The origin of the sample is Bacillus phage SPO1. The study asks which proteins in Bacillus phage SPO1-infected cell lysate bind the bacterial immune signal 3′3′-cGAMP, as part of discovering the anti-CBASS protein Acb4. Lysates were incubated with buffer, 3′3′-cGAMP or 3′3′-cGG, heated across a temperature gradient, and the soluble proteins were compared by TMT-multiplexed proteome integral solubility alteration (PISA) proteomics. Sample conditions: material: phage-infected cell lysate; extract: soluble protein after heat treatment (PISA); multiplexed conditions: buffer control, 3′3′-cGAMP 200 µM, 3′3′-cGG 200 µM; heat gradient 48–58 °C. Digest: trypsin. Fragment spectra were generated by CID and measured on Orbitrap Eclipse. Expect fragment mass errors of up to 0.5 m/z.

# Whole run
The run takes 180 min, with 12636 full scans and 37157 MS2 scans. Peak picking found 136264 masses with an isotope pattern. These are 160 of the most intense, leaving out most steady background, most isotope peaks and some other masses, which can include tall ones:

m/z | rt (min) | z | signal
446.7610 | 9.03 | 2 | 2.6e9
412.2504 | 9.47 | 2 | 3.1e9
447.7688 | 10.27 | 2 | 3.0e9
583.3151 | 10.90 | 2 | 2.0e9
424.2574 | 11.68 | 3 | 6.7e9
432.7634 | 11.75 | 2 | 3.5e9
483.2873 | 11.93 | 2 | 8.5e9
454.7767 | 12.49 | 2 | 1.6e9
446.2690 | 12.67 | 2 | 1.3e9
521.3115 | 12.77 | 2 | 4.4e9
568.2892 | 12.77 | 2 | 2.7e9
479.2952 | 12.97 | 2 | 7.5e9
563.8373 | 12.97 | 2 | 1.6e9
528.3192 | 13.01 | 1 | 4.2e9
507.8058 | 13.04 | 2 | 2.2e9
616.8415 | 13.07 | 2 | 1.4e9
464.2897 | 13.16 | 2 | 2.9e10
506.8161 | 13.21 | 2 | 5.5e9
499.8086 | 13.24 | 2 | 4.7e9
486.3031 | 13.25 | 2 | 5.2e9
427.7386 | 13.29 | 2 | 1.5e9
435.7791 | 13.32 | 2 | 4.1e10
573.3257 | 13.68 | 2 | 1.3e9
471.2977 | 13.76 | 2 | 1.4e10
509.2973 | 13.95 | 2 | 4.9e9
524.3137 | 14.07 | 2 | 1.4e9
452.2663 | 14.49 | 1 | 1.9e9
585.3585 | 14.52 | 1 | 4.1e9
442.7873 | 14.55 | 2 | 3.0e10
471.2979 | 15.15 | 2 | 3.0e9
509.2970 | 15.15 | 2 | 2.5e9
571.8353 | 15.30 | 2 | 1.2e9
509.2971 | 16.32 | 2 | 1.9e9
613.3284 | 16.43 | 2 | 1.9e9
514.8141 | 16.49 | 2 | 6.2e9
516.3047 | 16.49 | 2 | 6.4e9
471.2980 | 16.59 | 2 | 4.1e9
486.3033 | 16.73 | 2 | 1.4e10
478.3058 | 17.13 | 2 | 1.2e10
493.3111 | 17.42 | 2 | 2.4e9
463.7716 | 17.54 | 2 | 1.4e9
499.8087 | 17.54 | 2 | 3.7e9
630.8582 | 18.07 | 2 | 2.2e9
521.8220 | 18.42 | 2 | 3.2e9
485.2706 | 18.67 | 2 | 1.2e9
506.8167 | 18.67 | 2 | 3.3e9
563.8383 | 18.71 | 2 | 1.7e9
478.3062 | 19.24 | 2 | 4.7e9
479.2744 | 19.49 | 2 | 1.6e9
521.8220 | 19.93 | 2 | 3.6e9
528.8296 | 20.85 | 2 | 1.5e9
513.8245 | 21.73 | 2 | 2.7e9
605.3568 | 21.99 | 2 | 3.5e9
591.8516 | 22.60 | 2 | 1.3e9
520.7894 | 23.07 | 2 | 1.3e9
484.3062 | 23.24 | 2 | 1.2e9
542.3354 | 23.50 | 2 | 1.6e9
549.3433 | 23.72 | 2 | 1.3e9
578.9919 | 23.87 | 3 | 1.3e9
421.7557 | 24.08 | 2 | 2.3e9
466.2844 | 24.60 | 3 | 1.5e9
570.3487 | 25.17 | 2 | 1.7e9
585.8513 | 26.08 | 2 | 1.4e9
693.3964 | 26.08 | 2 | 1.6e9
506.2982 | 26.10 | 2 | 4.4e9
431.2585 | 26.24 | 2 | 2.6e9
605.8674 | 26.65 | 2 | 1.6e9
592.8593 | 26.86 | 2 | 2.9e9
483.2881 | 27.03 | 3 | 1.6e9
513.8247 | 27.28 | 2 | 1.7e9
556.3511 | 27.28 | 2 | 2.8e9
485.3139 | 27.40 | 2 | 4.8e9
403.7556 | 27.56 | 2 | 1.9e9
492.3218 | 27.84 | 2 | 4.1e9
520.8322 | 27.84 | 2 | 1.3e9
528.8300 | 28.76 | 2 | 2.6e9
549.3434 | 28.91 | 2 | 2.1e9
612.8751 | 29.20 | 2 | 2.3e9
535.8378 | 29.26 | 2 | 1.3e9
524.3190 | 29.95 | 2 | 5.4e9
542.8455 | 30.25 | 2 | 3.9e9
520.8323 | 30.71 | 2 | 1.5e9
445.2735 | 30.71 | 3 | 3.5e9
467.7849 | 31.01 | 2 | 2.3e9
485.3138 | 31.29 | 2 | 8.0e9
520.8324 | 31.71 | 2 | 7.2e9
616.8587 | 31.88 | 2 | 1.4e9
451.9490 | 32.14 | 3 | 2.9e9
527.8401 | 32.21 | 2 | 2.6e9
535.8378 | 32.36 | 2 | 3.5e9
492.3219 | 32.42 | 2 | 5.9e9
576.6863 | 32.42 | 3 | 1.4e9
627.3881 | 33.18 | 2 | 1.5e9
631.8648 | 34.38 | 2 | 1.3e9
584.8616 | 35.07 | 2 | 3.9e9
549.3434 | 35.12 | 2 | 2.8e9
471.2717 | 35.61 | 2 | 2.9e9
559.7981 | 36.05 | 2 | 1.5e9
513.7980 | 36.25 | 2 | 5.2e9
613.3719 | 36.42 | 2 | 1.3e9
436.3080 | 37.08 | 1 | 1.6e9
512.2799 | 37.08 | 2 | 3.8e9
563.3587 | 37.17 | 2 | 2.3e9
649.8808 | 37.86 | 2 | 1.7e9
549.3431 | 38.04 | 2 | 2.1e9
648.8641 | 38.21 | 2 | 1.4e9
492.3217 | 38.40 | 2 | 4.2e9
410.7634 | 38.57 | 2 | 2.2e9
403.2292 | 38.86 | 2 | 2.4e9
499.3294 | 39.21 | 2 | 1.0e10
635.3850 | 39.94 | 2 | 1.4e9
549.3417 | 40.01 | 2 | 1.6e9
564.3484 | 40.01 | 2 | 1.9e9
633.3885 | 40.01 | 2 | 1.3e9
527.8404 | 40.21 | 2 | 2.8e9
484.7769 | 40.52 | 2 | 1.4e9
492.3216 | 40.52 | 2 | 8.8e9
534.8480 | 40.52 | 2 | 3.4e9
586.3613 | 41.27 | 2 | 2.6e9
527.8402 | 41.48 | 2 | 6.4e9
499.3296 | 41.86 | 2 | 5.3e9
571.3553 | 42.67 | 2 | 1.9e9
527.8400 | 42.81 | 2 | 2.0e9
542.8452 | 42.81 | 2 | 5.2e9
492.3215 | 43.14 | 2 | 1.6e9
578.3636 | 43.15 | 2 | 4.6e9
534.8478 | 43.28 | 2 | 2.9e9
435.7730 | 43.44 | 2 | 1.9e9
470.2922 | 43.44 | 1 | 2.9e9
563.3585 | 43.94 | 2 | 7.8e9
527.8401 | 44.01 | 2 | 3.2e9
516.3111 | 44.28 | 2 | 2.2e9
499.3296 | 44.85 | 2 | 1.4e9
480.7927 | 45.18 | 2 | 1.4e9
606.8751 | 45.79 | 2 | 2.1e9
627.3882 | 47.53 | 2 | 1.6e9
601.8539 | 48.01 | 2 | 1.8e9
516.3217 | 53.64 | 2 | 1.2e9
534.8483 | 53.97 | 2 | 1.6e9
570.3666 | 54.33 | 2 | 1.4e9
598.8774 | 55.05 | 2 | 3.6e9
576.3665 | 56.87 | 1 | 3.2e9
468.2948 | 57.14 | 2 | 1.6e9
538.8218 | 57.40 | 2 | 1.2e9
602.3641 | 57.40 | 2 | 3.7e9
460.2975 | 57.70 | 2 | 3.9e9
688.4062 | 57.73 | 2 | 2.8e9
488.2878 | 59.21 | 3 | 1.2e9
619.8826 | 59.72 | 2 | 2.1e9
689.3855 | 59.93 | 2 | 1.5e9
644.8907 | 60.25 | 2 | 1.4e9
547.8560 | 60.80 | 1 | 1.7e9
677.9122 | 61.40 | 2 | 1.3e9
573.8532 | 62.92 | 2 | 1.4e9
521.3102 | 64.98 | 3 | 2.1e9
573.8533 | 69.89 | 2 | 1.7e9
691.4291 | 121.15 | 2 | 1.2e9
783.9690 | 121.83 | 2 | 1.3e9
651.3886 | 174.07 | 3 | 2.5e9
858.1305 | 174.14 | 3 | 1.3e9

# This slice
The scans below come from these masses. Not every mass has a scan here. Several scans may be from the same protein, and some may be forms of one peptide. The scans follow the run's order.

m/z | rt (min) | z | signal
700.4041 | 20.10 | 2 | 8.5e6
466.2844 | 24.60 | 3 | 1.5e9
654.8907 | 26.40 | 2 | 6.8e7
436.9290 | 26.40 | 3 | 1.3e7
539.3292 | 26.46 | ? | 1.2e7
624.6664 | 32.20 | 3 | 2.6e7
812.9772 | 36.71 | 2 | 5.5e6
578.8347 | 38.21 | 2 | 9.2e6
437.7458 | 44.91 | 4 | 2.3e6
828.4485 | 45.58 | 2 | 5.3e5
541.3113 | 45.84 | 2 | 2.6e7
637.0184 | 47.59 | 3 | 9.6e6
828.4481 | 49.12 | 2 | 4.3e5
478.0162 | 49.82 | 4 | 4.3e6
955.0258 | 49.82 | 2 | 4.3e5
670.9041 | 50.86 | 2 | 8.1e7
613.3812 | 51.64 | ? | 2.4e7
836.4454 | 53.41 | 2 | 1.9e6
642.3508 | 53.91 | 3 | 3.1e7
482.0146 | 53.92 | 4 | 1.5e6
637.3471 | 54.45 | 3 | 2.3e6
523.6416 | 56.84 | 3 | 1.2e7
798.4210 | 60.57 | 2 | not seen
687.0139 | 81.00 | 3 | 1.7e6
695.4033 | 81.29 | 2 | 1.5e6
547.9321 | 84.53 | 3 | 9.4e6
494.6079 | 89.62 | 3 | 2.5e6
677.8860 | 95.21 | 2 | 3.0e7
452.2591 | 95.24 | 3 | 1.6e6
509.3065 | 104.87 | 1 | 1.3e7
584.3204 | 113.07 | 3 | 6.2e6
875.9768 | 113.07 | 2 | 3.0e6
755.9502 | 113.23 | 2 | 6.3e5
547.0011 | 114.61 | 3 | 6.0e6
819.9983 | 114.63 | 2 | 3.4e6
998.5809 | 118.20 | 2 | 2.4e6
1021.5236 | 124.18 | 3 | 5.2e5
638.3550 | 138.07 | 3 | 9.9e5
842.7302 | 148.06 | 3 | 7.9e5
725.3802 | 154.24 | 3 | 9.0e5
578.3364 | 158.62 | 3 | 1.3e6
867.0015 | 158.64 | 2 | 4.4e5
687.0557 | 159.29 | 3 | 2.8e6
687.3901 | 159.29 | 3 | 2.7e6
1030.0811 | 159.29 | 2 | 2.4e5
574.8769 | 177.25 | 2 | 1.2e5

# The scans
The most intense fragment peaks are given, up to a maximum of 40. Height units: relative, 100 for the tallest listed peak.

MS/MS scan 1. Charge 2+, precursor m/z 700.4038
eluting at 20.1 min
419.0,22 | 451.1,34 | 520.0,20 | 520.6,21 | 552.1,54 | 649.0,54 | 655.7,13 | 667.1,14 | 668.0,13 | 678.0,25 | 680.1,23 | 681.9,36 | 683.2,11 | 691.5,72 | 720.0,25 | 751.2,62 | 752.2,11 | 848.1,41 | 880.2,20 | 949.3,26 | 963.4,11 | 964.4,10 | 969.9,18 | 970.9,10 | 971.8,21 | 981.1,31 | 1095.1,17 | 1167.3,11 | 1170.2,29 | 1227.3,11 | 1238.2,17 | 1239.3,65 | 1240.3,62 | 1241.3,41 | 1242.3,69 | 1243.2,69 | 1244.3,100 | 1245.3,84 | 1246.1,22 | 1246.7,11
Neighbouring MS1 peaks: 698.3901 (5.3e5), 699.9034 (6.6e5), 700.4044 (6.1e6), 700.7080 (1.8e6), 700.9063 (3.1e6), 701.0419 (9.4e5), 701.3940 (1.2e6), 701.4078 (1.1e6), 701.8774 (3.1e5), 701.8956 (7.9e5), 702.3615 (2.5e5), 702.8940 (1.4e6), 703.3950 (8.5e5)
Ions assigned:
- y1+, 451.1
- y2+, 552.1
- y3+, 680.1
- y4+, 751.2
- y5+, 880.2
- y6+, 981.1
- b1+, 419.0
- b2+, 520.0
- b3+, 649.0
- b4+, 720.0
- b5+, 848.1
- b6+, 949.3
- precursor-H2O++, 691.5
- y4+ isotope, 752.2
Sequence: [+304.2071]-NTEAQTK[+304.2071]
Match confidence: very high, 99%

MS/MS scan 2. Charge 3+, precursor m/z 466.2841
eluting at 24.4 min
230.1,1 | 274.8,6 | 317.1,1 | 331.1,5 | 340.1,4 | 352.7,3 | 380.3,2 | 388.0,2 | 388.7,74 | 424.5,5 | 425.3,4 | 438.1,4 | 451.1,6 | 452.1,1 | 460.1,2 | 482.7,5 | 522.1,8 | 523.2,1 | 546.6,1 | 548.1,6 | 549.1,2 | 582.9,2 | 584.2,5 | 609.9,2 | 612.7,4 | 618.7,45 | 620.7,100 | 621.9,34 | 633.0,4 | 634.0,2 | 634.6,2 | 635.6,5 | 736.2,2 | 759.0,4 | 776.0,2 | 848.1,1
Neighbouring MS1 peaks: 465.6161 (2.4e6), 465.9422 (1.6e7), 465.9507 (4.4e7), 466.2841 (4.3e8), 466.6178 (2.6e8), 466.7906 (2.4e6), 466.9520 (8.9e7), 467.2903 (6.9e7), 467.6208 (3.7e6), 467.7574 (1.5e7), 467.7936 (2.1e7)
Ions assigned:
- y1+, 451.1
- y2+, 522.1
- y4+, 736.2
- b3++, 331.1
- b4++, 388.7
- b5++, 438.1
- y1+ isotope, 452.1
- y2+ isotope, 523.2
Sequence: [+304.2071]-RAEDVAK[+304.2071]
Match confidence: high, 90%

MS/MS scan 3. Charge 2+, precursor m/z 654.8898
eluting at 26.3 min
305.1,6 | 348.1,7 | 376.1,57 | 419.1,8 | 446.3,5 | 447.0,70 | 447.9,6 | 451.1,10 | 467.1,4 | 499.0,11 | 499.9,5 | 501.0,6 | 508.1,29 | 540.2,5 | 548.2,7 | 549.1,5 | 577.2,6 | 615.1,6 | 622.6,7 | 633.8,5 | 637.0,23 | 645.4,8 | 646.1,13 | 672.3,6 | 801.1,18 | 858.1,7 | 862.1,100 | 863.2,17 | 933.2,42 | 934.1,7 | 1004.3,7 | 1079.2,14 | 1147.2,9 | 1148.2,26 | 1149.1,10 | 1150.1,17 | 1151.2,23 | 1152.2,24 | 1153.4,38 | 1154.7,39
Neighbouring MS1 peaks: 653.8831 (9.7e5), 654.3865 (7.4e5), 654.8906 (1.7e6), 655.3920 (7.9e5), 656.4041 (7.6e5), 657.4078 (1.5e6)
Ions assigned:
- y1+, 451.1
- y2+, 508.1
- y3+, 637.0
- y5+, 862.1
- y6+, 933.2
- y6++, 467.1
- b1+, 376.1
- b2+, 447.0
- b4+, 672.3
- b5+, 801.1
- b6+, 858.1
- a1+, 348.1
- a2+, 419.1
- b2+ isotope, 447.9
- y5+ isotope, 863.2
- y6+ isotope, 934.1
Sequence: [+304.2071]-AAPQEGK[+304.2071]
Match confidence: high, 95%

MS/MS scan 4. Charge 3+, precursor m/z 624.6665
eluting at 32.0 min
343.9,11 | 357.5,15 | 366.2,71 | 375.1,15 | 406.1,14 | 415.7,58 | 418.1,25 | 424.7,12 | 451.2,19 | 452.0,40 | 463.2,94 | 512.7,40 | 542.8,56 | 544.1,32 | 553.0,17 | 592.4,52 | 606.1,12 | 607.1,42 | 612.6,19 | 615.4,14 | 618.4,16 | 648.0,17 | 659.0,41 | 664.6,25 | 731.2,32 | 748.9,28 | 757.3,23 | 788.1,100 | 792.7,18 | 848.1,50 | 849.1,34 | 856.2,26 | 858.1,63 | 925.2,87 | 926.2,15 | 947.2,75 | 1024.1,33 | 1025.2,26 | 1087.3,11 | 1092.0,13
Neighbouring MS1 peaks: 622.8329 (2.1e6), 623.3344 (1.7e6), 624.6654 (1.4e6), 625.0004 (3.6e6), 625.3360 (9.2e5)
Ions assigned:
- y5+, 544.1
- y6+, 659.0
- y7+, 788.1
- y8+, 925.2
- y8++, 463.2
- y9+, 1024.1
- y9++, 512.7
- y11++, 612.6
- b1+, 406.1
- b3+, 648.0
- b5+, 848.1
- b6+, 947.2
- b7++, 542.8
- b8++, 607.1
- b9++, 664.6
- b11++, 757.3
- b12++, 792.7
- y10-H2O++, 553.0
- y10+++ or b4++, 375.1
- precursor-H2O+++, 618.4
- y8+ isotope, 926.2
- y9+ isotope, 1025.2
Sequence: [+304.2071]-TNQTVVHEDNAAIR
Match confidence: very high, 99%

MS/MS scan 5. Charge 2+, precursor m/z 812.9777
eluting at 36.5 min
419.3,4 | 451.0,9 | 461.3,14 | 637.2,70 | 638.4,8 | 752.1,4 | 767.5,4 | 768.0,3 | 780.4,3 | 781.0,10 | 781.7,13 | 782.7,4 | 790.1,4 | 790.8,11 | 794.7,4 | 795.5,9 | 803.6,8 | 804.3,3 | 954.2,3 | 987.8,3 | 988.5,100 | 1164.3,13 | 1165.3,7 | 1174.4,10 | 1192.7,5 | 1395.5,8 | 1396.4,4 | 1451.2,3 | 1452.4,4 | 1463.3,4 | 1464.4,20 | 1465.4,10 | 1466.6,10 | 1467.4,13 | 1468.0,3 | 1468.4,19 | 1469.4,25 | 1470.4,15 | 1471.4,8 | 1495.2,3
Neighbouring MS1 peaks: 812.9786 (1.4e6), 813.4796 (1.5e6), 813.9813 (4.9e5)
Ions assigned:
- y1+, 451.0
- y3+, 637.2
- y4+, 752.1
- y6+, 954.2
- y8+, 1164.3
- b1+, 461.3
- b6+, 988.5
- b8+, 1174.4
- precursor-H2O++, 803.6
- y3+ isotope, 638.4
- y8+ isotope, 1165.3
Sequence: [+304.2071]-RPLTTDGEK[+304.2071]
Match confidence: high, 90%

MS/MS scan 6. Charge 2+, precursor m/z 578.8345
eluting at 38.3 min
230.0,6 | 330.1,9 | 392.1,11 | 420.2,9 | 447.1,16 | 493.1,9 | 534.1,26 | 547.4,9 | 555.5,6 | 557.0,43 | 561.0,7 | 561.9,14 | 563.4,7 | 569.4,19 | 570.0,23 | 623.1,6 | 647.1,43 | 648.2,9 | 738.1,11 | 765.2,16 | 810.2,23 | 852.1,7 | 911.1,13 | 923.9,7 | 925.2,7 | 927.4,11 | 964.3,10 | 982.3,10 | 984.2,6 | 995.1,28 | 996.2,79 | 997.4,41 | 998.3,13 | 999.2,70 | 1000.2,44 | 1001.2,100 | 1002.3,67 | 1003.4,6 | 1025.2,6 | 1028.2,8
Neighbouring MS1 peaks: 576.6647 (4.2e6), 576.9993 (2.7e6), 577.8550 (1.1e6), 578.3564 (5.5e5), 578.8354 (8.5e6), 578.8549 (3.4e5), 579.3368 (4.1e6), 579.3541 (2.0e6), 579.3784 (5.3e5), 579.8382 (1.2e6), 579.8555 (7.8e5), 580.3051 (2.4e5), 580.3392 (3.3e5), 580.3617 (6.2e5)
Ions assigned:
- y5+, 623.1
- y7+, 765.2
- b1+, 392.1
- b3+, 534.1
- b4+, 647.1
- b5+, 810.2
- b7+, 982.3
- y3-NH3+, 330.1
- y4-NH3+, 493.1
- b7-H2O+, 964.3
- precursor-H2O++, 569.4
- b4+ isotope, 648.2
Sequence: [+304.2071]-SAAIYTAR
Match confidence: very high, 99%

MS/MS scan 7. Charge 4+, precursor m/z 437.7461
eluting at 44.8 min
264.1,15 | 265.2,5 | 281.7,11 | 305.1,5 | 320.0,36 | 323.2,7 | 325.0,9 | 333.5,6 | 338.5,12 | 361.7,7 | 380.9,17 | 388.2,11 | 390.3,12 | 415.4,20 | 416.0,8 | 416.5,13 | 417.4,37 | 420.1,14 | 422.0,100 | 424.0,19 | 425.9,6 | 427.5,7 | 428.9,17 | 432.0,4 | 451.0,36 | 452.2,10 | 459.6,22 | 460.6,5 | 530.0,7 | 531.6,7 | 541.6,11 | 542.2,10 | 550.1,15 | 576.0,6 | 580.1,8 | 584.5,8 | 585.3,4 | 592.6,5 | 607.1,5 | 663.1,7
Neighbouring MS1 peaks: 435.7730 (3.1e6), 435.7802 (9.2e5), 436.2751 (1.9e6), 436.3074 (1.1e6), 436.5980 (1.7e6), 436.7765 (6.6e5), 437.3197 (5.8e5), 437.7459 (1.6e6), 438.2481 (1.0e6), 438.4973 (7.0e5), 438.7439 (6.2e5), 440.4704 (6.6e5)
Ions assigned:
- y1+, 451.0
- y2+, 580.1
- y6++, 541.6
- b5++, 459.6
- b7+++, 390.3
- a1+, 424.0
Sequence: [+304.2071]-M[+15.9949]LTHDLHEK[+304.2071]
Match confidence: very high, 98%

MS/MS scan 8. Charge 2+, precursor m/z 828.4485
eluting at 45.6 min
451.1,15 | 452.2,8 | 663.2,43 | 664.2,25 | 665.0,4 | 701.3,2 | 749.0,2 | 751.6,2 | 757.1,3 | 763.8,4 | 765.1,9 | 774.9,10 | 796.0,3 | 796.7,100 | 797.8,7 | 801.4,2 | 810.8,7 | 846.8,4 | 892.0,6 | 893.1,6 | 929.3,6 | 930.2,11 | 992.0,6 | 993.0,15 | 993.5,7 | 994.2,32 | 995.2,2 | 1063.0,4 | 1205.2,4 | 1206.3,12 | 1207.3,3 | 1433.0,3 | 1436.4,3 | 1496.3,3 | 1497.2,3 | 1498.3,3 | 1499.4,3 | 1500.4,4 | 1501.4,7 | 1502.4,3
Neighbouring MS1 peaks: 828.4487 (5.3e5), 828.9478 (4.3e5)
Ions assigned:
- y1+, 451.1
- y3+, 663.2
- b8+, 993.5
- b10+, 1205.2
Sequence: [+304.2071]-AM[+15.9949]AAVGGDPDK[+304.2071]
Match confidence: high, 95%

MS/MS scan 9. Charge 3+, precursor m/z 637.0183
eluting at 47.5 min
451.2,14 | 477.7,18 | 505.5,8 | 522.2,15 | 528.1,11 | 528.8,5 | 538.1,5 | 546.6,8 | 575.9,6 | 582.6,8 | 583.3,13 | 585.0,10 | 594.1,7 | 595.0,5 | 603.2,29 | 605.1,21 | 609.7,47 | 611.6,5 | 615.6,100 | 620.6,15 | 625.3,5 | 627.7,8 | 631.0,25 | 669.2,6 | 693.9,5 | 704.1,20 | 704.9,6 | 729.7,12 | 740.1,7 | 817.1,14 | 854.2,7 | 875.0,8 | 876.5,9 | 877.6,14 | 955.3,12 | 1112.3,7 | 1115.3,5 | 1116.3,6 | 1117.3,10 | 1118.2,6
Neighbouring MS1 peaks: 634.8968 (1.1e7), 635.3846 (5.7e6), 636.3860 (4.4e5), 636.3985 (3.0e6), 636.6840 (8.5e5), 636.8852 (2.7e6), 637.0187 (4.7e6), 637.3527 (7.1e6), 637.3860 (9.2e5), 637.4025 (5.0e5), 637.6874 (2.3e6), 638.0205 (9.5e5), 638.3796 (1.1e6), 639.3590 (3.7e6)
Ions assigned:
- y1+, 451.2
- y2+, 522.2
- y3+, 669.2
- y4+, 740.1
- y5+, 854.2
- y6+, 955.3
- y7++, 546.6
- y8++, 603.2
- b4+, 704.1
- b5+, 817.1
- b6++, 477.7
- b7++, 528.1
- b8++, 585.0
- b9++, 620.6
- b11++, 729.7
- b9-H2O++, 611.6
- precursor-H2O+++, 631.0
- b4+ isotope, 704.9
Sequence: [+304.2071]-GNVEIHTNAM[+15.9949]AK[+304.2071]
Match confidence: very high, 99%

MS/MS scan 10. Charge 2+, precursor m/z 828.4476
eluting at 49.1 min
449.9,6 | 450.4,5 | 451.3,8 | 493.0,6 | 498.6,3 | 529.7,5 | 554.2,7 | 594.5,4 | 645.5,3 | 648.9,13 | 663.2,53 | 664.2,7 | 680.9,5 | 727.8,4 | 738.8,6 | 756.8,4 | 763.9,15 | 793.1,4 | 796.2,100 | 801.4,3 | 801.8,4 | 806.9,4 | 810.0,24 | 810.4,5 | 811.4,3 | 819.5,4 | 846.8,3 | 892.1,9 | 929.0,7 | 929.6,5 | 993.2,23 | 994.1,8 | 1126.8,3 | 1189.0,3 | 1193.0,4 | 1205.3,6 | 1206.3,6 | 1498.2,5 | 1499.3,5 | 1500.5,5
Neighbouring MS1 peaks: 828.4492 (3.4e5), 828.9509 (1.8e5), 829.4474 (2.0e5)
The same precursor as scan 8, but 4 min later. The peaks in common include scan 8's b8+, b10+, y1+ and y3+.
Ions assigned:
- y1+, 451.3
- y3+, 663.2
- y6+, 892.1
- b8+, 993.2
- b10+, 1205.3
- a6+, 793.1
- y3+ isotope, 664.2
- b8+ isotope, 994.1
Sequence: [+304.2071]-AM[+15.9949]AAVGGDPDK[+304.2071]
Match confidence: high, 90%

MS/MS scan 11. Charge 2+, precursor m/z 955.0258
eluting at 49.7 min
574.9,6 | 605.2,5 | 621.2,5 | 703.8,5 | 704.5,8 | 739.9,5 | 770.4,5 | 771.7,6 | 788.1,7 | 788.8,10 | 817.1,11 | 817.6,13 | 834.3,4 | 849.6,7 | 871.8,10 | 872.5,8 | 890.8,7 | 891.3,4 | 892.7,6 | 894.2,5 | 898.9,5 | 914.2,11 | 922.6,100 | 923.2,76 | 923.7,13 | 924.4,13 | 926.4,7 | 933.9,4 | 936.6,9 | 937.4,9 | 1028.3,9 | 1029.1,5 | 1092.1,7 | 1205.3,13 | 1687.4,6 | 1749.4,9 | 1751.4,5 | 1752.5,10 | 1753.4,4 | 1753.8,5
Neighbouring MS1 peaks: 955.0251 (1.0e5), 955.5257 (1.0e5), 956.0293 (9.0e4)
Ions assigned:
- y7+, 1092.1
- y8+, 1205.3
- b3+, 574.9
- b5+, 817.1
Sequence: [+304.2071]-GNVEIHTNAM[+15.9949]AK[+304.2071]
Match confidence: high, 90%

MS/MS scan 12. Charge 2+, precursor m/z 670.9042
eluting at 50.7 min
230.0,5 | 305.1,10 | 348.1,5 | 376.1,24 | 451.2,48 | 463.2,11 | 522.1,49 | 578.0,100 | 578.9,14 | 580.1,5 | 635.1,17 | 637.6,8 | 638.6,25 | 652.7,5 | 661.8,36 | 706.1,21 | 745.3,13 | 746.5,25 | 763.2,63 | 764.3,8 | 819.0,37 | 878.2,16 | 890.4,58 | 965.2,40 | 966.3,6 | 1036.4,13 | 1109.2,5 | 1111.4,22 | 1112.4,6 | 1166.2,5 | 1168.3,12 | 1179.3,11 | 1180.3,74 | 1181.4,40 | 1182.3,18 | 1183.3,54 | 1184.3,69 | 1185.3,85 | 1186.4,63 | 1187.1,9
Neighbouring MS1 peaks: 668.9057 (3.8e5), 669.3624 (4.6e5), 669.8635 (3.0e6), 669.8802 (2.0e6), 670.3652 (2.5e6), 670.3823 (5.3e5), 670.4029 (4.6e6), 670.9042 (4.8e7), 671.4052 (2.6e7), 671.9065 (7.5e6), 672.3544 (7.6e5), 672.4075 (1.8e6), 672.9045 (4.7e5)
Ions assigned:
- y1+, 451.2
- y2+, 522.1
- y3+, 635.1
- y4+, 763.2
- y5+, 878.2
- y6+, 965.2
- b1+, 376.1
- b2+, 463.2
- b3+, 578.0
- b4+, 706.1
- b5+, 819.0
- b6+, 890.4
- y4-H2O+, 745.3
- a1+, 348.1
- precursor-H2O++, 661.8
- b3+ isotope, 578.9
- y4+ isotope, 764.3
- y6+ isotope, 966.3
Sequence: [+304.2071]-ASDQLAK[+304.2071]
Match confidence: very high, 99%

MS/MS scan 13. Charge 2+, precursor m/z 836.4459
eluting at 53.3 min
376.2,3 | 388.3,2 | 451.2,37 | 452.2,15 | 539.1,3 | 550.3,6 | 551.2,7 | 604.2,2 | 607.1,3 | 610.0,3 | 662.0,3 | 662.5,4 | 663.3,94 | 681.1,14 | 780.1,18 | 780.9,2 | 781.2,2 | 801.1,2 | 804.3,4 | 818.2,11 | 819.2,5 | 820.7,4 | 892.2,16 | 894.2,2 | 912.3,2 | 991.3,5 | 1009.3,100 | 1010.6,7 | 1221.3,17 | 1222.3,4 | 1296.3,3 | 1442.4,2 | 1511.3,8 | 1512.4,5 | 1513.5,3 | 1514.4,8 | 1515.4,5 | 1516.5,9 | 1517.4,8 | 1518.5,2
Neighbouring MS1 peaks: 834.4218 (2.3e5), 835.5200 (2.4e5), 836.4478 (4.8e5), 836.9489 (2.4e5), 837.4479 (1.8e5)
Compared with scan 8, this peptide measures about 15.99 Da heavier. Shared peaks include scan 8's y1+ and y3+. Shifted by that mass: scan 8's b8+ to 1009.3, b10+ to 1221.3.
Ions assigned:
- y1+, 451.2
- y3+, 663.3
- y6+, 892.2
- y10+, 1296.3
- b1+, 376.2
- b2+, 539.1
- b3+, 610.0
- b4+, 681.1
- b5+, 780.1
- b7+, 894.2
- b8+, 1009.3
- b10+, 1221.3
- y5-NH3+, 818.2
- y1+ isotope, 452.2
- b10+ isotope, 1222.3
Sequence: [+304.2071]-AM[+31.9898]AAVGGDPDK[+304.2071]
Match confidence: high, 90%

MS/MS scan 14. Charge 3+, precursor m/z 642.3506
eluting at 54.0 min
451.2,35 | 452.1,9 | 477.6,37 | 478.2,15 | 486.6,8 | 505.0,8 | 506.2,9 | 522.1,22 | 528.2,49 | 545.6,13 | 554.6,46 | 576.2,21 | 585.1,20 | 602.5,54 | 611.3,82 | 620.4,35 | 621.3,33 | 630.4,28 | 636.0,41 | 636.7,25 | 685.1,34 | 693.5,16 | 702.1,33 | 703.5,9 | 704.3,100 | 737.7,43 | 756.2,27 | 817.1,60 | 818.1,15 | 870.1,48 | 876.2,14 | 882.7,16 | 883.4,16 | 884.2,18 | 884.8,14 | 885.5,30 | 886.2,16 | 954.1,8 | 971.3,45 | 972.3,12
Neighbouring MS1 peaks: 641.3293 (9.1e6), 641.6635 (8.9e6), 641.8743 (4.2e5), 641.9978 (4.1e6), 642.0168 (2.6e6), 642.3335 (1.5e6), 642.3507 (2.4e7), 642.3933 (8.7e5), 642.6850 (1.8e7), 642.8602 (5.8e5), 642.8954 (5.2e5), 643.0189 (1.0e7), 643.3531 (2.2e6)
Against scan 9, the neutral mass is about 16.00 Da heavier. The peaks in common include scan 9's b4+, b5+, b6++, b7++, b8++, y1+ and y2+. Moved by the same mass, divided by the ion's charge: scan 9's b11++ to 737.7, y3+ to 685.1, y4+ to 756.2, y5+ to 870.1, y6+ to 971.3.
Ions assigned:
- y1+, 451.2
- y2+, 522.1
- y3+, 685.1
- y4+, 756.2
- y5+, 870.1
- y6+, 971.3
- y7++, 554.6
- y8++, 611.3
- b4+, 704.3
- b5+, 817.1
- b6++, 477.6
- b7++, 528.2
- b8++, 585.1
- b10++, 702.1
- b11++, 737.7
- b8-H2O++, 576.2
- y1+ isotope, 452.1
- b5+ isotope, 818.1
- y6+ isotope, 972.3
Sequence: [+304.2071]-GNVEIHTNAM[+31.9898]AK[+304.2071]
Match confidence: high, 90%

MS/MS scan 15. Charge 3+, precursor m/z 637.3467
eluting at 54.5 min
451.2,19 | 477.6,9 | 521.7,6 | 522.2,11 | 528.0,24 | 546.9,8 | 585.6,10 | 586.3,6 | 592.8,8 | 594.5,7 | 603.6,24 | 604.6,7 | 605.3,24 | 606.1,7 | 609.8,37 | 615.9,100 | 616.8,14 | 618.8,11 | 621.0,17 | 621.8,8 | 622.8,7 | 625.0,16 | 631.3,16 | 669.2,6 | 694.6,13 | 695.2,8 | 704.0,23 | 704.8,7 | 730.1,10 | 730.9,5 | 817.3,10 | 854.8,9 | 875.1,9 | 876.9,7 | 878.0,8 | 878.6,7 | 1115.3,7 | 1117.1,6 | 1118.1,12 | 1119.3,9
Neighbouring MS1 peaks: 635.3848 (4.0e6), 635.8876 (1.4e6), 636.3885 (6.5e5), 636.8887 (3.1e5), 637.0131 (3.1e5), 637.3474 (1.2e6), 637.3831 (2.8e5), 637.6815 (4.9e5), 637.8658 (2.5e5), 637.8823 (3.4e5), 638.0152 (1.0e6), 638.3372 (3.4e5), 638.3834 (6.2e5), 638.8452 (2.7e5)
Against scan 9, this peptide measures about 0.99 Da heavier. The peaks in common include that scan's b5+, b6++, b7++, b11++, y1+, y2+, y3+ and y8++.
Ions assigned:
- y1+, 451.2
- y2+, 522.2
- y3+, 669.2
- y8++, 603.6
- b5+, 817.3
- b6++, 477.6
- b7++, 528.0
- b8++, 585.6
- b10++, 694.6
- b11++, 730.1
- precursor-H2O+++, 631.3
Sequence: [+304.2071]-GNVEIHTN[+0.9840]AM[+15.9949]AK[+304.2071]
Match confidence: high, 85%
Close rivals: [+304.2071]-GNVEIHTNAM[+15.9949]AK[+304.2071] picked at isotope +1 (very low, 5%)
Deamidation and a 13C precursor both add about 1 Da.

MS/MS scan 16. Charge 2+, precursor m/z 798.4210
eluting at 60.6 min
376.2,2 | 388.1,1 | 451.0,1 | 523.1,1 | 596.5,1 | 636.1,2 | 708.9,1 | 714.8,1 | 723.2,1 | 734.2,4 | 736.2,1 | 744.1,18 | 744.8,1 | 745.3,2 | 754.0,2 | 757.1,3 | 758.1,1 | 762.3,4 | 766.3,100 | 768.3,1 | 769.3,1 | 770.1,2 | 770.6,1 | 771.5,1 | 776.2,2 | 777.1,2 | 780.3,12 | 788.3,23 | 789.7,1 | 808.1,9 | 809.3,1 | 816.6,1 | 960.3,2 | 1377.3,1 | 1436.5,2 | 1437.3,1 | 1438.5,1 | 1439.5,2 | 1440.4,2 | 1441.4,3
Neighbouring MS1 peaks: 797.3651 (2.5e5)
Ions assigned:
- y7+, 788.3
- y9+, 960.3
- b1+, 376.2
- b5+, 808.1
- y7-H2O+, 770.1
- a5+, 780.3
- b5+ isotope, 809.3
Sequence: [+304.2071]-AM[+15.9949]IGDPSQTISR
Match confidence: low, 45%

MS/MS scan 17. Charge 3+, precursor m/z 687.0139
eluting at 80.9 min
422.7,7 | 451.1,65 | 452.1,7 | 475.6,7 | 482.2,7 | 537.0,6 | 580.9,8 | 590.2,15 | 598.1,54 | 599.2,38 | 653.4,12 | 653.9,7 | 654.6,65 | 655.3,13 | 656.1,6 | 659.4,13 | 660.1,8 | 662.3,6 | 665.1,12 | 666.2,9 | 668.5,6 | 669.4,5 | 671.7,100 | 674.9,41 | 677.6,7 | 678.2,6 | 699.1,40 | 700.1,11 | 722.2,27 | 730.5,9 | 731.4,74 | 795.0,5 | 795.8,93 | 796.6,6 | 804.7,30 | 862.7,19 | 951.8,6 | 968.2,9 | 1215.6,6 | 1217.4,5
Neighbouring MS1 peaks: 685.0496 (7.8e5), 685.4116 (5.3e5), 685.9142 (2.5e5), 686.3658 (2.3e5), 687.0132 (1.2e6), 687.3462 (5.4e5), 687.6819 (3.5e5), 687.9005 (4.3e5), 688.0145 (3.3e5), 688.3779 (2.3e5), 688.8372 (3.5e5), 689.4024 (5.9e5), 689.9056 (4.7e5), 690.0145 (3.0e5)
Ions assigned:
- y1+, 451.1
- y2+, 598.1
- y3+, 699.1
- y5++, 482.2
- b6+, 968.2
- b10++, 731.4
- b3-H2O+, 678.2
- b6-H2O++, 475.6
- b8-H2O++, 590.2
- b9-H2O++, 671.7
- b10-H2O++, 722.2
- b11++ or y11++, 804.7
- y3+ isotope, 700.1
Sequence: [+304.2071]-M[+15.9949]DENSAQTYTFK[+304.2071]
Match confidence: very high, 99%

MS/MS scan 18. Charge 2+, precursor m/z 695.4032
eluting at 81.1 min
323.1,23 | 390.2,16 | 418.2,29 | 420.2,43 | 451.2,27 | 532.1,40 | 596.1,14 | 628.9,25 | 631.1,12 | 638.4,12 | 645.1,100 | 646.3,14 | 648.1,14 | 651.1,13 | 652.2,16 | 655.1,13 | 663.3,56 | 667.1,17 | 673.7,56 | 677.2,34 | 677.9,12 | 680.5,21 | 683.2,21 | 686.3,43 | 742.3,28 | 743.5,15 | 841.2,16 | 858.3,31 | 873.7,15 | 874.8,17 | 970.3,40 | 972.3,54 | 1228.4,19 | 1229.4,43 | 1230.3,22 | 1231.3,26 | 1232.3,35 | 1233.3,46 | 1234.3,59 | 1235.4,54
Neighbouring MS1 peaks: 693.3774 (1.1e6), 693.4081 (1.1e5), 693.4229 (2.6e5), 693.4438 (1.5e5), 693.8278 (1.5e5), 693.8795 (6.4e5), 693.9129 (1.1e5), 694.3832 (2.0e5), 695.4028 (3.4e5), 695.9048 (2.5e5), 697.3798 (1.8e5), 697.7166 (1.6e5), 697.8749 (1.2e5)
Ions assigned:
- y4+, 420.2
- y6+, 648.1
- y8+, 858.3
- y9+, 972.3
- b1+, 418.2
- b2+, 532.1
- b4+, 742.3
- b6+, 970.3
- y6-NH3+, 631.1
- a1+, 390.2
- b5+ or y8-NH3+, 841.2
- precursor-H2O++, 686.3
Sequence: [+304.2071]-INPIVEGSTR
Match confidence: very high, 99%

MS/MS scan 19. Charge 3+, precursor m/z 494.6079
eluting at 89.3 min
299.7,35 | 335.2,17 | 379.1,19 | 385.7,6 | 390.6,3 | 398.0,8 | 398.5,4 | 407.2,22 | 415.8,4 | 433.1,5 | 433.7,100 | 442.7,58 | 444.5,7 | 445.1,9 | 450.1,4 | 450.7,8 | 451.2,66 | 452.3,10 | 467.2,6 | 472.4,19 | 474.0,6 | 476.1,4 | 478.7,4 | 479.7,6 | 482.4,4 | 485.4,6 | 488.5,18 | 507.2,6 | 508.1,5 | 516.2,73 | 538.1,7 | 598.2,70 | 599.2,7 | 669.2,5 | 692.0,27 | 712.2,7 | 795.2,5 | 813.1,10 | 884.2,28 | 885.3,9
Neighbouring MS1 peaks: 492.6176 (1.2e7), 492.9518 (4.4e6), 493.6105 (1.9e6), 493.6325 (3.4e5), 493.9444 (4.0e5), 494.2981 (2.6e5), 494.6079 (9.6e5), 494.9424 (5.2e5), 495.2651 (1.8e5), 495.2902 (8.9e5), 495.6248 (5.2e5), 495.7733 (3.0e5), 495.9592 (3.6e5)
Ions assigned:
- y1+, 451.2
- y2+, 598.2
- y2++, 299.7
- y3+, 669.2
- y3++, 335.2
- y4++, 385.7
- y5++, 467.2
- b3+, 712.2
- b4+, 813.1
- b4++, 407.2
- b5+, 884.2
- b5++, 442.7
- b6++, 516.2
- b5-H2O++, 433.7
- precursor-H2O+++, 488.5
- y1+ isotope, 452.3
- y2+ isotope, 599.2
- b5+ isotope, 885.3
Sequence: [+304.2071]-DEYTAFK[+304.2071]
Match confidence: very high, 99%

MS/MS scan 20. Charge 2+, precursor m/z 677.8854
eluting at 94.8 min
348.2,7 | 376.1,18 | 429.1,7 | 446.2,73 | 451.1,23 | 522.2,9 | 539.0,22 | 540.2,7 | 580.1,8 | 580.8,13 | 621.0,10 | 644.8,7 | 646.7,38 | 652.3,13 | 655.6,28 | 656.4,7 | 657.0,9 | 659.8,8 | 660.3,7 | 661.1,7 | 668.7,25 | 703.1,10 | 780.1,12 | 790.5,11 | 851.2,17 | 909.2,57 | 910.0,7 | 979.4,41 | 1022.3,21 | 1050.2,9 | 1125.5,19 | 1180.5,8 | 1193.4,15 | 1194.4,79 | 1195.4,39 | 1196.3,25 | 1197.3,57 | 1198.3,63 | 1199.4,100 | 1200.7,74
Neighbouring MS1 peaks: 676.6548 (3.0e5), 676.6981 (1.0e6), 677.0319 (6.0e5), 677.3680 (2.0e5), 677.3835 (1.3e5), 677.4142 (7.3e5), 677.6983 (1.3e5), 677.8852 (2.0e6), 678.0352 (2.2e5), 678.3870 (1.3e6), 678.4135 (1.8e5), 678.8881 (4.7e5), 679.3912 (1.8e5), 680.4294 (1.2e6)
Ions assigned:
- y4+, 446.2
- y6+, 703.1
- y8+, 979.4
- b1+, 376.1
- b2+, 539.0
- b3+, 652.3
- b4+, 780.1
- b5+, 909.2
- b6+, 1022.3
- b8+, 1180.5
- y4-NH3+, 429.1
- a1+, 348.2
- precursor-H2O++, 668.7
- b2+ isotope, 540.2
- b5+ isotope, 910.0
Sequence: [+304.2071]-AYLQELGTR
Match confidence: very high, 99%

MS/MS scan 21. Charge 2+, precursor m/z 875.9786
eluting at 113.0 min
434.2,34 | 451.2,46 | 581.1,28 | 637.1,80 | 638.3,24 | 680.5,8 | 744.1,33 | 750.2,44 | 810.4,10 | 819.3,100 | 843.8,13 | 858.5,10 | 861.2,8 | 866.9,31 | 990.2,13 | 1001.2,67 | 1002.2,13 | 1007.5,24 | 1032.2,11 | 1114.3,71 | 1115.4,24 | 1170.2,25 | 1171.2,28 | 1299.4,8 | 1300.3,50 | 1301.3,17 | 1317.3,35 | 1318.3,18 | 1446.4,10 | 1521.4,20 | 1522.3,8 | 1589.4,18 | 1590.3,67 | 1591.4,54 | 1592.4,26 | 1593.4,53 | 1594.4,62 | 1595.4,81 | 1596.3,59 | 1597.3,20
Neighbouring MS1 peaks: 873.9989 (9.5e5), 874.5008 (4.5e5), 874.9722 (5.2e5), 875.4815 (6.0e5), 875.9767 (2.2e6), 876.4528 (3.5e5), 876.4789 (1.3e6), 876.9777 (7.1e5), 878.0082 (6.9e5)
Ions assigned:
- y1+, 451.2
- y3+, 637.1
- y4+, 750.2
- y6+, 1007.5
- y7+, 1170.2
- y8+, 1317.3
- b1+, 434.2
- b2+, 581.1
- b3+, 744.1
- b5+, 1001.2
- b6+, 1114.3
- b7+, 1171.2
- b8+, 1300.3
- y5-H2O+, 861.2
- y6-NH3+, 990.2
- y8-H2O+, 1299.4
- precursor-H2O++, 866.9
- y3+ isotope, 638.3
- b5+ isotope, 1002.2
- b6+ isotope, 1115.4
- b8+ isotope, 1301.3
- y8+ isotope, 1318.3
Sequence: [+304.2071]-EFYQEIGEK[+304.2071]
Match confidence: very high, 99%

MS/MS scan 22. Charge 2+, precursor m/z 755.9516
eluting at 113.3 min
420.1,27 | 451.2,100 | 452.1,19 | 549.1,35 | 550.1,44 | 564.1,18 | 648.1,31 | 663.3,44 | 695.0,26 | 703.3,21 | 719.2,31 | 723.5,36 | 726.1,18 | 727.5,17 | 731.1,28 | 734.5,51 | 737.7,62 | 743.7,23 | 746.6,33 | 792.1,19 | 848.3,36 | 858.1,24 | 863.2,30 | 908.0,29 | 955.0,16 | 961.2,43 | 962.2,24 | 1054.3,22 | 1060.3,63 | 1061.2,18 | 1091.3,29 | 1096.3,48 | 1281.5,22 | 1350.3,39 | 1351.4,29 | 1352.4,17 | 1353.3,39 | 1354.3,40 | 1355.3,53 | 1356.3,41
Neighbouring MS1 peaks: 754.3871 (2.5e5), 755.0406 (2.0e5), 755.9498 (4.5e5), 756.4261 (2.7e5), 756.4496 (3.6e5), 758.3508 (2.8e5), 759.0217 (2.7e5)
Ions assigned:
- y1+, 451.2
- y2+, 550.1
- y3+, 663.3
- y4+, 792.1
- y5+, 863.2
- y7+, 1091.3
- b1+, 420.1
- b2+, 549.1
- b3+, 648.1
- b4+, 719.2
- b5+, 848.3
- b6+, 961.2
- b7+, 1060.3
- precursor-H2O++, 746.6
- y1+ isotope, 452.1
- b7+ isotope, 1061.2
Sequence: [+304.2071]-DEVAELVK[+304.2071]
Match confidence: very high, 99%

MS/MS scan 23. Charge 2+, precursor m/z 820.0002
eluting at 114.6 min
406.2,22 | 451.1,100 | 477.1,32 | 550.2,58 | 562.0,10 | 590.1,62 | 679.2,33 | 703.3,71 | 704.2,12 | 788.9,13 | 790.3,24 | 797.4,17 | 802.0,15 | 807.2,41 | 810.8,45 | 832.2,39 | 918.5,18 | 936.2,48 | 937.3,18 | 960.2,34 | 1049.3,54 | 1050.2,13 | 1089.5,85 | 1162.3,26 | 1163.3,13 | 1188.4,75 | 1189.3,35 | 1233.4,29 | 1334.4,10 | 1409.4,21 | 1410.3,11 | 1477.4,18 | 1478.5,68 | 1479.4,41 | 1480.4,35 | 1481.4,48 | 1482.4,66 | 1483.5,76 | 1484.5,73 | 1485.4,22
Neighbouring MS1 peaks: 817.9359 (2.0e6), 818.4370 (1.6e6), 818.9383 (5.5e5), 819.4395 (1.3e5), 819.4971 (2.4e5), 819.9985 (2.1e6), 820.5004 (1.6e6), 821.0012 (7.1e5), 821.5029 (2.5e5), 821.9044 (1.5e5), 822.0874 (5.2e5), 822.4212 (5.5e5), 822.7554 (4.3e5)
Ions assigned:
- y1+, 451.1
- y2+, 550.2
- y3+, 679.2
- y4+, 807.2
- y5+, 936.2
- y6+, 1049.3
- y7+, 1162.3
- y8+, 1233.4
- b1+, 406.2
- b2+, 477.1
- b3+, 590.1
- b4+, 703.3
- b5+, 832.2
- b6+, 960.2
- b7+, 1089.5
- b8+, 1188.4
- y4-NH3+, 790.3
- a3+, 562.0
- precursor-H2O++, 810.8
- b4+ isotope, 704.2
- y5+ isotope, 937.3
- y6+ isotope, 1050.2
- y7+ isotope, 1163.3
- b8+ isotope, 1189.3
Sequence: [+304.2071]-TALLEQEVK[+304.2071]
Match confidence: very high, 99%

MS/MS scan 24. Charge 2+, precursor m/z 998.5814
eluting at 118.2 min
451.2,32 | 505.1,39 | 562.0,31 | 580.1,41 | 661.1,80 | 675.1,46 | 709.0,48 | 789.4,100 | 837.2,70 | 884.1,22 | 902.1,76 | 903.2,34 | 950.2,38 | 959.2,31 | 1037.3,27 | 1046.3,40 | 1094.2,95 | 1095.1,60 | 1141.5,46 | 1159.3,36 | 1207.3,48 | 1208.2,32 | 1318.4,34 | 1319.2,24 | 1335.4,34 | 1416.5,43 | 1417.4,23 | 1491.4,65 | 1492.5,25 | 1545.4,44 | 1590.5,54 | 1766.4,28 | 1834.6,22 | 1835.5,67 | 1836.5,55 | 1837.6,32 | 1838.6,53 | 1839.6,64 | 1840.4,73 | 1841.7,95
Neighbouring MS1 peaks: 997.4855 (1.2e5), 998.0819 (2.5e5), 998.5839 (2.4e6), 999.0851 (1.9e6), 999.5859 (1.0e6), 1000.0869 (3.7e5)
Ions assigned:
- y1+, 451.2
- y2+, 580.1
- y3+, 709.0
- y4+, 837.2
- y5+, 950.2
- y6+, 1037.3
- y7+, 1094.2
- y8+, 1207.3
- y9+, 1335.4
- y11+, 1491.4
- y12+, 1590.5
- b2+, 505.1
- b3+, 562.0
- b4+, 661.1
- b5+, 789.4
- b6+, 902.1
- b7+, 959.2
- b8+, 1046.3
- b9+, 1159.3
- b11+, 1416.5
- b12+, 1545.4
- b6-H2O+, 884.1
- b6+ isotope, 903.2
- y7+ isotope, 1095.1
- y8+ isotope, 1208.2
- b11+ isotope, 1417.4
- y11+ isotope, 1492.5
Sequence: [+304.2071]-TVGVQLGSIQEEK[+304.2071]
Match confidence: very high, 99%

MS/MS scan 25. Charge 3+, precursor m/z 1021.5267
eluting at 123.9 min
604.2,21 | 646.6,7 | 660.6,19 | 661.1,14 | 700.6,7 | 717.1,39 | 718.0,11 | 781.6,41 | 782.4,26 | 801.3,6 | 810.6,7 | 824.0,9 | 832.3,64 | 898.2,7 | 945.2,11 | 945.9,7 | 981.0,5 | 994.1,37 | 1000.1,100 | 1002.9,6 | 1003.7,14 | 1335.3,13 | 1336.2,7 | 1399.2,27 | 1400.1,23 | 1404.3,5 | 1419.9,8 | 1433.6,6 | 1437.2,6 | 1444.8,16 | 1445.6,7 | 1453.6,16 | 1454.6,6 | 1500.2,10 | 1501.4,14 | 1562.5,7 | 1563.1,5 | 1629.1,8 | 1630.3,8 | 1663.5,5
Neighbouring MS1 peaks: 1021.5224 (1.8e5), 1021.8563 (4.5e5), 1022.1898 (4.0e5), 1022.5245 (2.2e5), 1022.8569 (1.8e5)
Ions assigned:
- y8+, 898.2
- y12++, 700.6
- b6++, 604.2
- b7++, 661.1
- b9+, 1563.1
- b10++, 832.3
- b12++, 945.9
- b21++, 1444.8
Sequence: [+304.2071]-K[+304.2071]VENGALLETPEQFSEM[+15.9949]TSGDR
Match confidence: high, 90%

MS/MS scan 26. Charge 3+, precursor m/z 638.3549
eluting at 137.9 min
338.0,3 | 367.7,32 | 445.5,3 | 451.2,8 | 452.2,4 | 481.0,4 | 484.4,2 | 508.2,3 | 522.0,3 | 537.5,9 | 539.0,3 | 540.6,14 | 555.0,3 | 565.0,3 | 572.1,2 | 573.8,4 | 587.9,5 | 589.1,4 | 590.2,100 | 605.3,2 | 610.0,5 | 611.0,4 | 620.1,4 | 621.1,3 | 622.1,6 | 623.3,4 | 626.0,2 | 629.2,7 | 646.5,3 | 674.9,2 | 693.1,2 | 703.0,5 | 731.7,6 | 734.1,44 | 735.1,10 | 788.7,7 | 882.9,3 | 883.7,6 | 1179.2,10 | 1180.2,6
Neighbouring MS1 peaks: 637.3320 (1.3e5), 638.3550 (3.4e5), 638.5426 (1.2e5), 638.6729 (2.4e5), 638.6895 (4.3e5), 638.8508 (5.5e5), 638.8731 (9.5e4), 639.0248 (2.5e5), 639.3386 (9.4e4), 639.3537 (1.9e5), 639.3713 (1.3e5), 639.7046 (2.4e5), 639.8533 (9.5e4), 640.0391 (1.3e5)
Ions assigned:
- y1+, 451.2
- y2+, 522.0
- y4+, 734.1
- y4++, 367.7
- b7++, 540.6
- b8+, 1179.2
- b8++, 590.2
- b11++, 731.7
- y4+ isotope, 735.1
Sequence: [+304.2071]-ADEISM[+15.9949]LVPDAK[+304.2071]
Match confidence: high, 85%

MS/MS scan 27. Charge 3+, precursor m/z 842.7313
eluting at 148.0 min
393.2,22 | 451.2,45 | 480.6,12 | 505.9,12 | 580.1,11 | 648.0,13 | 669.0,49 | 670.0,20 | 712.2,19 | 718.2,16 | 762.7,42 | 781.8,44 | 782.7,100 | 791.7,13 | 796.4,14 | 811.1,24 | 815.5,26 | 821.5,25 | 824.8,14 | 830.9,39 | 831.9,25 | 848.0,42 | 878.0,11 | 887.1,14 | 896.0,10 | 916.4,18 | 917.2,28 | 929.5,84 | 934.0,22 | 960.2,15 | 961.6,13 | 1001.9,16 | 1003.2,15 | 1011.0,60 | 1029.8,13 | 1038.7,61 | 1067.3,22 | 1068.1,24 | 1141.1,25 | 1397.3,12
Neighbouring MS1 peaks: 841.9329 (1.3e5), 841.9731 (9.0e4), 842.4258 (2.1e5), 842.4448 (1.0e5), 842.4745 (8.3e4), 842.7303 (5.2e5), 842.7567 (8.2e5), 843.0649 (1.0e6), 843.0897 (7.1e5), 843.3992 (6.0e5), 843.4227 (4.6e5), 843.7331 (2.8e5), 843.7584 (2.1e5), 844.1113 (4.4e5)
Ions assigned:
- y3+, 393.2
- y4+, 505.9
- y5+, 669.0
- y17++, 1029.8
- b5+, 887.1
- b9++, 712.2
- b10++, 762.7
- b11++, 791.7
- b12++, 848.0
- b13++, 929.5
- b14++, 1011.0
- b15++, 1067.3
- b16++, 1141.1
- b14-H2O++, 1001.9
- y5+ isotope, 670.0
Sequence: [+304.2071]-YAGYQYDEETGLYYLM[+15.9949]AR
Match confidence: high, 90%

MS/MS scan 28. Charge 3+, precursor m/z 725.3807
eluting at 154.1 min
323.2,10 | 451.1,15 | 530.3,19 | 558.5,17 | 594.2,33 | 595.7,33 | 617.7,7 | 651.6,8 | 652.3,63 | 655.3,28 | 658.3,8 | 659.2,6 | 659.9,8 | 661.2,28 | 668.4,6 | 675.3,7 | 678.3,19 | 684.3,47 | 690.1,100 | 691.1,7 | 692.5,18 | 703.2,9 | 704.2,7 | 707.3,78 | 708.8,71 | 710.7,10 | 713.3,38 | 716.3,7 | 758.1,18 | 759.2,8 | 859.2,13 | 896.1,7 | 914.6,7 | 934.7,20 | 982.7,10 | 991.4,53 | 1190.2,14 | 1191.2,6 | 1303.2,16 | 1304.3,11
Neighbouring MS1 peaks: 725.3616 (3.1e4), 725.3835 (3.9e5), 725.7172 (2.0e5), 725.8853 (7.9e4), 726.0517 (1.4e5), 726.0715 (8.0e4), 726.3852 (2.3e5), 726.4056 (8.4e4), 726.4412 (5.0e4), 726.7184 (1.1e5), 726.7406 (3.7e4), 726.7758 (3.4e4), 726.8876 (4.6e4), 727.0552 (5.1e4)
Ions assigned:
- y6+, 661.2
- y7+, 758.1
- y8+, 859.2
- b5+, 896.1
- b8++, 594.2
- b9++, 658.3
- b10++, 708.8
- b14++, 934.7
- b15++, 991.4
- b4-NH3+, 716.3
- b15-H2O++, 982.7
- y7+ isotope, 759.2
Sequence: [+304.2071]-VTVEYYGAQTPLNQLSS
Match confidence: high, 90%

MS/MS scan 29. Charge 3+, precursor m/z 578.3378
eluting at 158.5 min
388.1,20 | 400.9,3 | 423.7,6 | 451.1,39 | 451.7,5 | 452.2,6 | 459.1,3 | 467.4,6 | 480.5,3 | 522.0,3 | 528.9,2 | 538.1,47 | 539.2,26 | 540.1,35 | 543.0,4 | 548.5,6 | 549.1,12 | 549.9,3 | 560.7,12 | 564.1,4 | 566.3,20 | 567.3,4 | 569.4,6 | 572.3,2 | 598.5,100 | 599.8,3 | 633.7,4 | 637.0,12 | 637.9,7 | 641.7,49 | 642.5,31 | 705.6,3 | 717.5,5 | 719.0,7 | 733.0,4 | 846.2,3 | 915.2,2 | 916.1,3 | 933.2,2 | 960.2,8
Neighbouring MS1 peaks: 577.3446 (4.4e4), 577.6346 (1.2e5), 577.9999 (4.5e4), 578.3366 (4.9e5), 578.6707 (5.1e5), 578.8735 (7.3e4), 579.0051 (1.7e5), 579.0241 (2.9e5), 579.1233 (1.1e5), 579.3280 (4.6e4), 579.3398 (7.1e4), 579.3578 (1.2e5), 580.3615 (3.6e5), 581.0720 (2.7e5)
Ions assigned:
- y1+, 451.1
- y2+, 538.1
- y3+, 637.0
- b5+, 846.2
- b5++, 423.7
- b6+, 933.2
- b7++, 549.1
- b8++, 598.5
- b9++, 641.7
Sequence: [+304.2071]-ADELLSYVSK[+304.2071]
Match confidence: very high, 99%

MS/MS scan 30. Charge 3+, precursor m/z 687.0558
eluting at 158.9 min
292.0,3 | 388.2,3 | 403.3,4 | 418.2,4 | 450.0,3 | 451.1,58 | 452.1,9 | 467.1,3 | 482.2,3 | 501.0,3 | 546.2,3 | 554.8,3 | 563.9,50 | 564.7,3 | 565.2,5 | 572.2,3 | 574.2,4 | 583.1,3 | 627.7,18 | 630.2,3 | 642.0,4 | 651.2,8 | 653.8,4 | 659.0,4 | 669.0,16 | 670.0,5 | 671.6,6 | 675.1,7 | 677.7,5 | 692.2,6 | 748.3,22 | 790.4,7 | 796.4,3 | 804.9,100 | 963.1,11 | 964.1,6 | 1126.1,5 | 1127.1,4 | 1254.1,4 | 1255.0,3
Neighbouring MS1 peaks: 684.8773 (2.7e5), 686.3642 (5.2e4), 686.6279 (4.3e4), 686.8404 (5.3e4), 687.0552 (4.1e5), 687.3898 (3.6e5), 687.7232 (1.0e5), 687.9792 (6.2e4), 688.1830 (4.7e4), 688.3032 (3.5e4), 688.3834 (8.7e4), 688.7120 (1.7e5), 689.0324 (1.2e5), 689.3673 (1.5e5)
Ions assigned:
- y1+, 451.1
- y3+, 692.2
- y5++, 467.1
- b1+, 418.2
- b6+, 963.1
- b6++, 482.2
- b8++, 627.7
- b10++, 748.3
- b11++, 804.9
- y2-H2O+, 546.2
- y1+ isotope, 452.1
- b6+ isotope, 964.1
Sequence: [+304.2071]-ISDDDLYQLQLK[+304.2071]
Match confidence: very high, 99%

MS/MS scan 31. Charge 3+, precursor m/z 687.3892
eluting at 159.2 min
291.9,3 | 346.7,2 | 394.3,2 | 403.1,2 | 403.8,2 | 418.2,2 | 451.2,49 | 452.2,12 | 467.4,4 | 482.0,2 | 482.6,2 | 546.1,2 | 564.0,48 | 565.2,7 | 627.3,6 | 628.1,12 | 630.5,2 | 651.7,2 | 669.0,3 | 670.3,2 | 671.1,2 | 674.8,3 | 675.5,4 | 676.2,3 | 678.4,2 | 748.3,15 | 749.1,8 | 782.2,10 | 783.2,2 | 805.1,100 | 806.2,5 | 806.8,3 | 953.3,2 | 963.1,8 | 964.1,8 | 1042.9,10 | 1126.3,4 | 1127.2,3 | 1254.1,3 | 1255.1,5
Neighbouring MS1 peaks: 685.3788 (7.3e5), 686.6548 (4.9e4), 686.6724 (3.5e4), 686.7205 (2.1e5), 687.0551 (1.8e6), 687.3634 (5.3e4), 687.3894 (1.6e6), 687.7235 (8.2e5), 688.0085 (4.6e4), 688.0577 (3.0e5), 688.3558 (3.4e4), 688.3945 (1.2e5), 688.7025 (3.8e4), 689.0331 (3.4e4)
Ions assigned:
- y1+, 451.2
- y2+, 564.0
- y4+, 805.1
- b6+, 963.1
- b6++, 482.0
- b7+, 1126.3
- b8+, 1254.1
- b8++, 628.1
- b10++, 748.3
- y2-H2O+, 546.1
- y1+ isotope, 452.2
- y2+ isotope, 565.2
- y4+ isotope, 806.2
- b7+ isotope, 1127.2
Sequence: [+304.2071]-ISDDDLYQLQLK[+304.2071] picked at isotope +1
Match confidence: very high, 99%

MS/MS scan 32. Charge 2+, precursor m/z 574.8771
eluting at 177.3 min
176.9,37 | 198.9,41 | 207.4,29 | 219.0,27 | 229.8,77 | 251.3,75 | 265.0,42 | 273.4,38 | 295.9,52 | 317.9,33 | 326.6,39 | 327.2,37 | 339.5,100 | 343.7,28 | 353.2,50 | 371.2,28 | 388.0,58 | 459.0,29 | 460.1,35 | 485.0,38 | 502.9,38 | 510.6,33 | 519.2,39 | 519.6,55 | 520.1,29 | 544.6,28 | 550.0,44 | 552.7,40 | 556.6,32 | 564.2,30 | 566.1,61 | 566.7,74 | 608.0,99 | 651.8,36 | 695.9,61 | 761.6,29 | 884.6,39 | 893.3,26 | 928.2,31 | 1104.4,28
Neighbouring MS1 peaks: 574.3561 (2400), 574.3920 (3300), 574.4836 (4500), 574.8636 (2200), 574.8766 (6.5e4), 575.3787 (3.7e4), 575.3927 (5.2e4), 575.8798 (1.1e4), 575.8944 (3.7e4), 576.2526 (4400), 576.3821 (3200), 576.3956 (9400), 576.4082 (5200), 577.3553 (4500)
Ions assigned: none made
Sequence: none found

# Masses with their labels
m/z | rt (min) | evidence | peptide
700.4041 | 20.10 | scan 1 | [+304.2071]-NTEAQTK[+304.2071]
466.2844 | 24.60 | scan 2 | [+304.2071]-RAEDVAK[+304.2071]
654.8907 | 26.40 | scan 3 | [+304.2071]-AAPQEGK[+304.2071]
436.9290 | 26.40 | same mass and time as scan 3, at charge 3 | [+304.2071]-AAPQEGK[+304.2071]
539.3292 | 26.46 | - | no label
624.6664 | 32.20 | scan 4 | [+304.2071]-TNQTVVHEDNAAIR
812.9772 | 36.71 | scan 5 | [+304.2071]-RPLTTDGEK[+304.2071]
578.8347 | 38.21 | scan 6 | [+304.2071]-SAAIYTAR
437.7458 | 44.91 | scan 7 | [+304.2071]-M[+15.9949]LTHDLHEK[+304.2071]
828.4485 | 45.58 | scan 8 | [+304.2071]-AM[+15.9949]AAVGGDPDK[+304.2071]
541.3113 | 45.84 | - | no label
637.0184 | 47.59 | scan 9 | [+304.2071]-GNVEIHTNAM[+15.9949]AK[+304.2071]
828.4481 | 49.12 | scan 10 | [+304.2071]-AM[+15.9949]AAVGGDPDK[+304.2071]
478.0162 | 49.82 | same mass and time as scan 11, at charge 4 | [+304.2071]-GNVEIHTNAM[+15.9949]AK[+304.2071]
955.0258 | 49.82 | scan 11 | [+304.2071]-GNVEIHTNAM[+15.9949]AK[+304.2071]
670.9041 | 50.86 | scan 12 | [+304.2071]-ASDQLAK[+304.2071]
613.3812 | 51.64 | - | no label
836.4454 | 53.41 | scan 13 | [+304.2071]-AM[+31.9898]AAVGGDPDK[+304.2071]
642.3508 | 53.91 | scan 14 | [+304.2071]-GNVEIHTNAM[+31.9898]AK[+304.2071]
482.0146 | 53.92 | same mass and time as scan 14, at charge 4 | [+304.2071]-GNVEIHTNAM[+31.9898]AK[+304.2071]
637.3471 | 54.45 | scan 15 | [+304.2071]-GNVEIHTN[+0.9840]AM[+15.9949]AK[+304.2071]
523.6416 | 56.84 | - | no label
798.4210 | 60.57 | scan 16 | [+304.2071]-AM[+15.9949]IGDPSQTISR (only a guess)
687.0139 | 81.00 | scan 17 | [+304.2071]-M[+15.9949]DENSAQTYTFK[+304.2071]
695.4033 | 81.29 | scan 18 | [+304.2071]-INPIVEGSTR
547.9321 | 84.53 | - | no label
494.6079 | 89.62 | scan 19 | [+304.2071]-DEYTAFK[+304.2071]
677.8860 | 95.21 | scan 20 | [+304.2071]-AYLQELGTR
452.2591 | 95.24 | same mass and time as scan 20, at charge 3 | [+304.2071]-AYLQELGTR
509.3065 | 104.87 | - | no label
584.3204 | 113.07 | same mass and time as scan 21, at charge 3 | [+304.2071]-EFYQEIGEK[+304.2071]
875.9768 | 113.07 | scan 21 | [+304.2071]-EFYQEIGEK[+304.2071]
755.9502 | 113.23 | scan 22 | [+304.2071]-DEVAELVK[+304.2071]
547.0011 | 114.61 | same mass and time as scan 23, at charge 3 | [+304.2071]-TALLEQEVK[+304.2071]
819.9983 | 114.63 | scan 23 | [+304.2071]-TALLEQEVK[+304.2071]
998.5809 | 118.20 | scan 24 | [+304.2071]-TVGVQLGSIQEEK[+304.2071]
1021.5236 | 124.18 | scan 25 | [+304.2071]-K[+304.2071]VENGALLETPEQFSEM[+15.9949]TSGDR
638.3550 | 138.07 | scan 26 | [+304.2071]-ADEISM[+15.9949]LVPDAK[+304.2071]
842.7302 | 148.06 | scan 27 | [+304.2071]-YAGYQYDEETGLYYLM[+15.9949]AR
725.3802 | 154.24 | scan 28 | [+304.2071]-VTVEYYGAQTPLNQLSS
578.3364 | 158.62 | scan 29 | [+304.2071]-ADELLSYVSK[+304.2071]
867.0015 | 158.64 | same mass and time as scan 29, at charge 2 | [+304.2071]-ADELLSYVSK[+304.2071]
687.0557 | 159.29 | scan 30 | [+304.2071]-ISDDDLYQLQLK[+304.2071]
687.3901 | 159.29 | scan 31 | [+304.2071]-ISDDDLYQLQLK[+304.2071] picked at isotope +1
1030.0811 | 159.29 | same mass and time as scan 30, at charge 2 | [+304.2071]-ISDDDLYQLQLK[+304.2071]
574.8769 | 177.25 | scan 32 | no label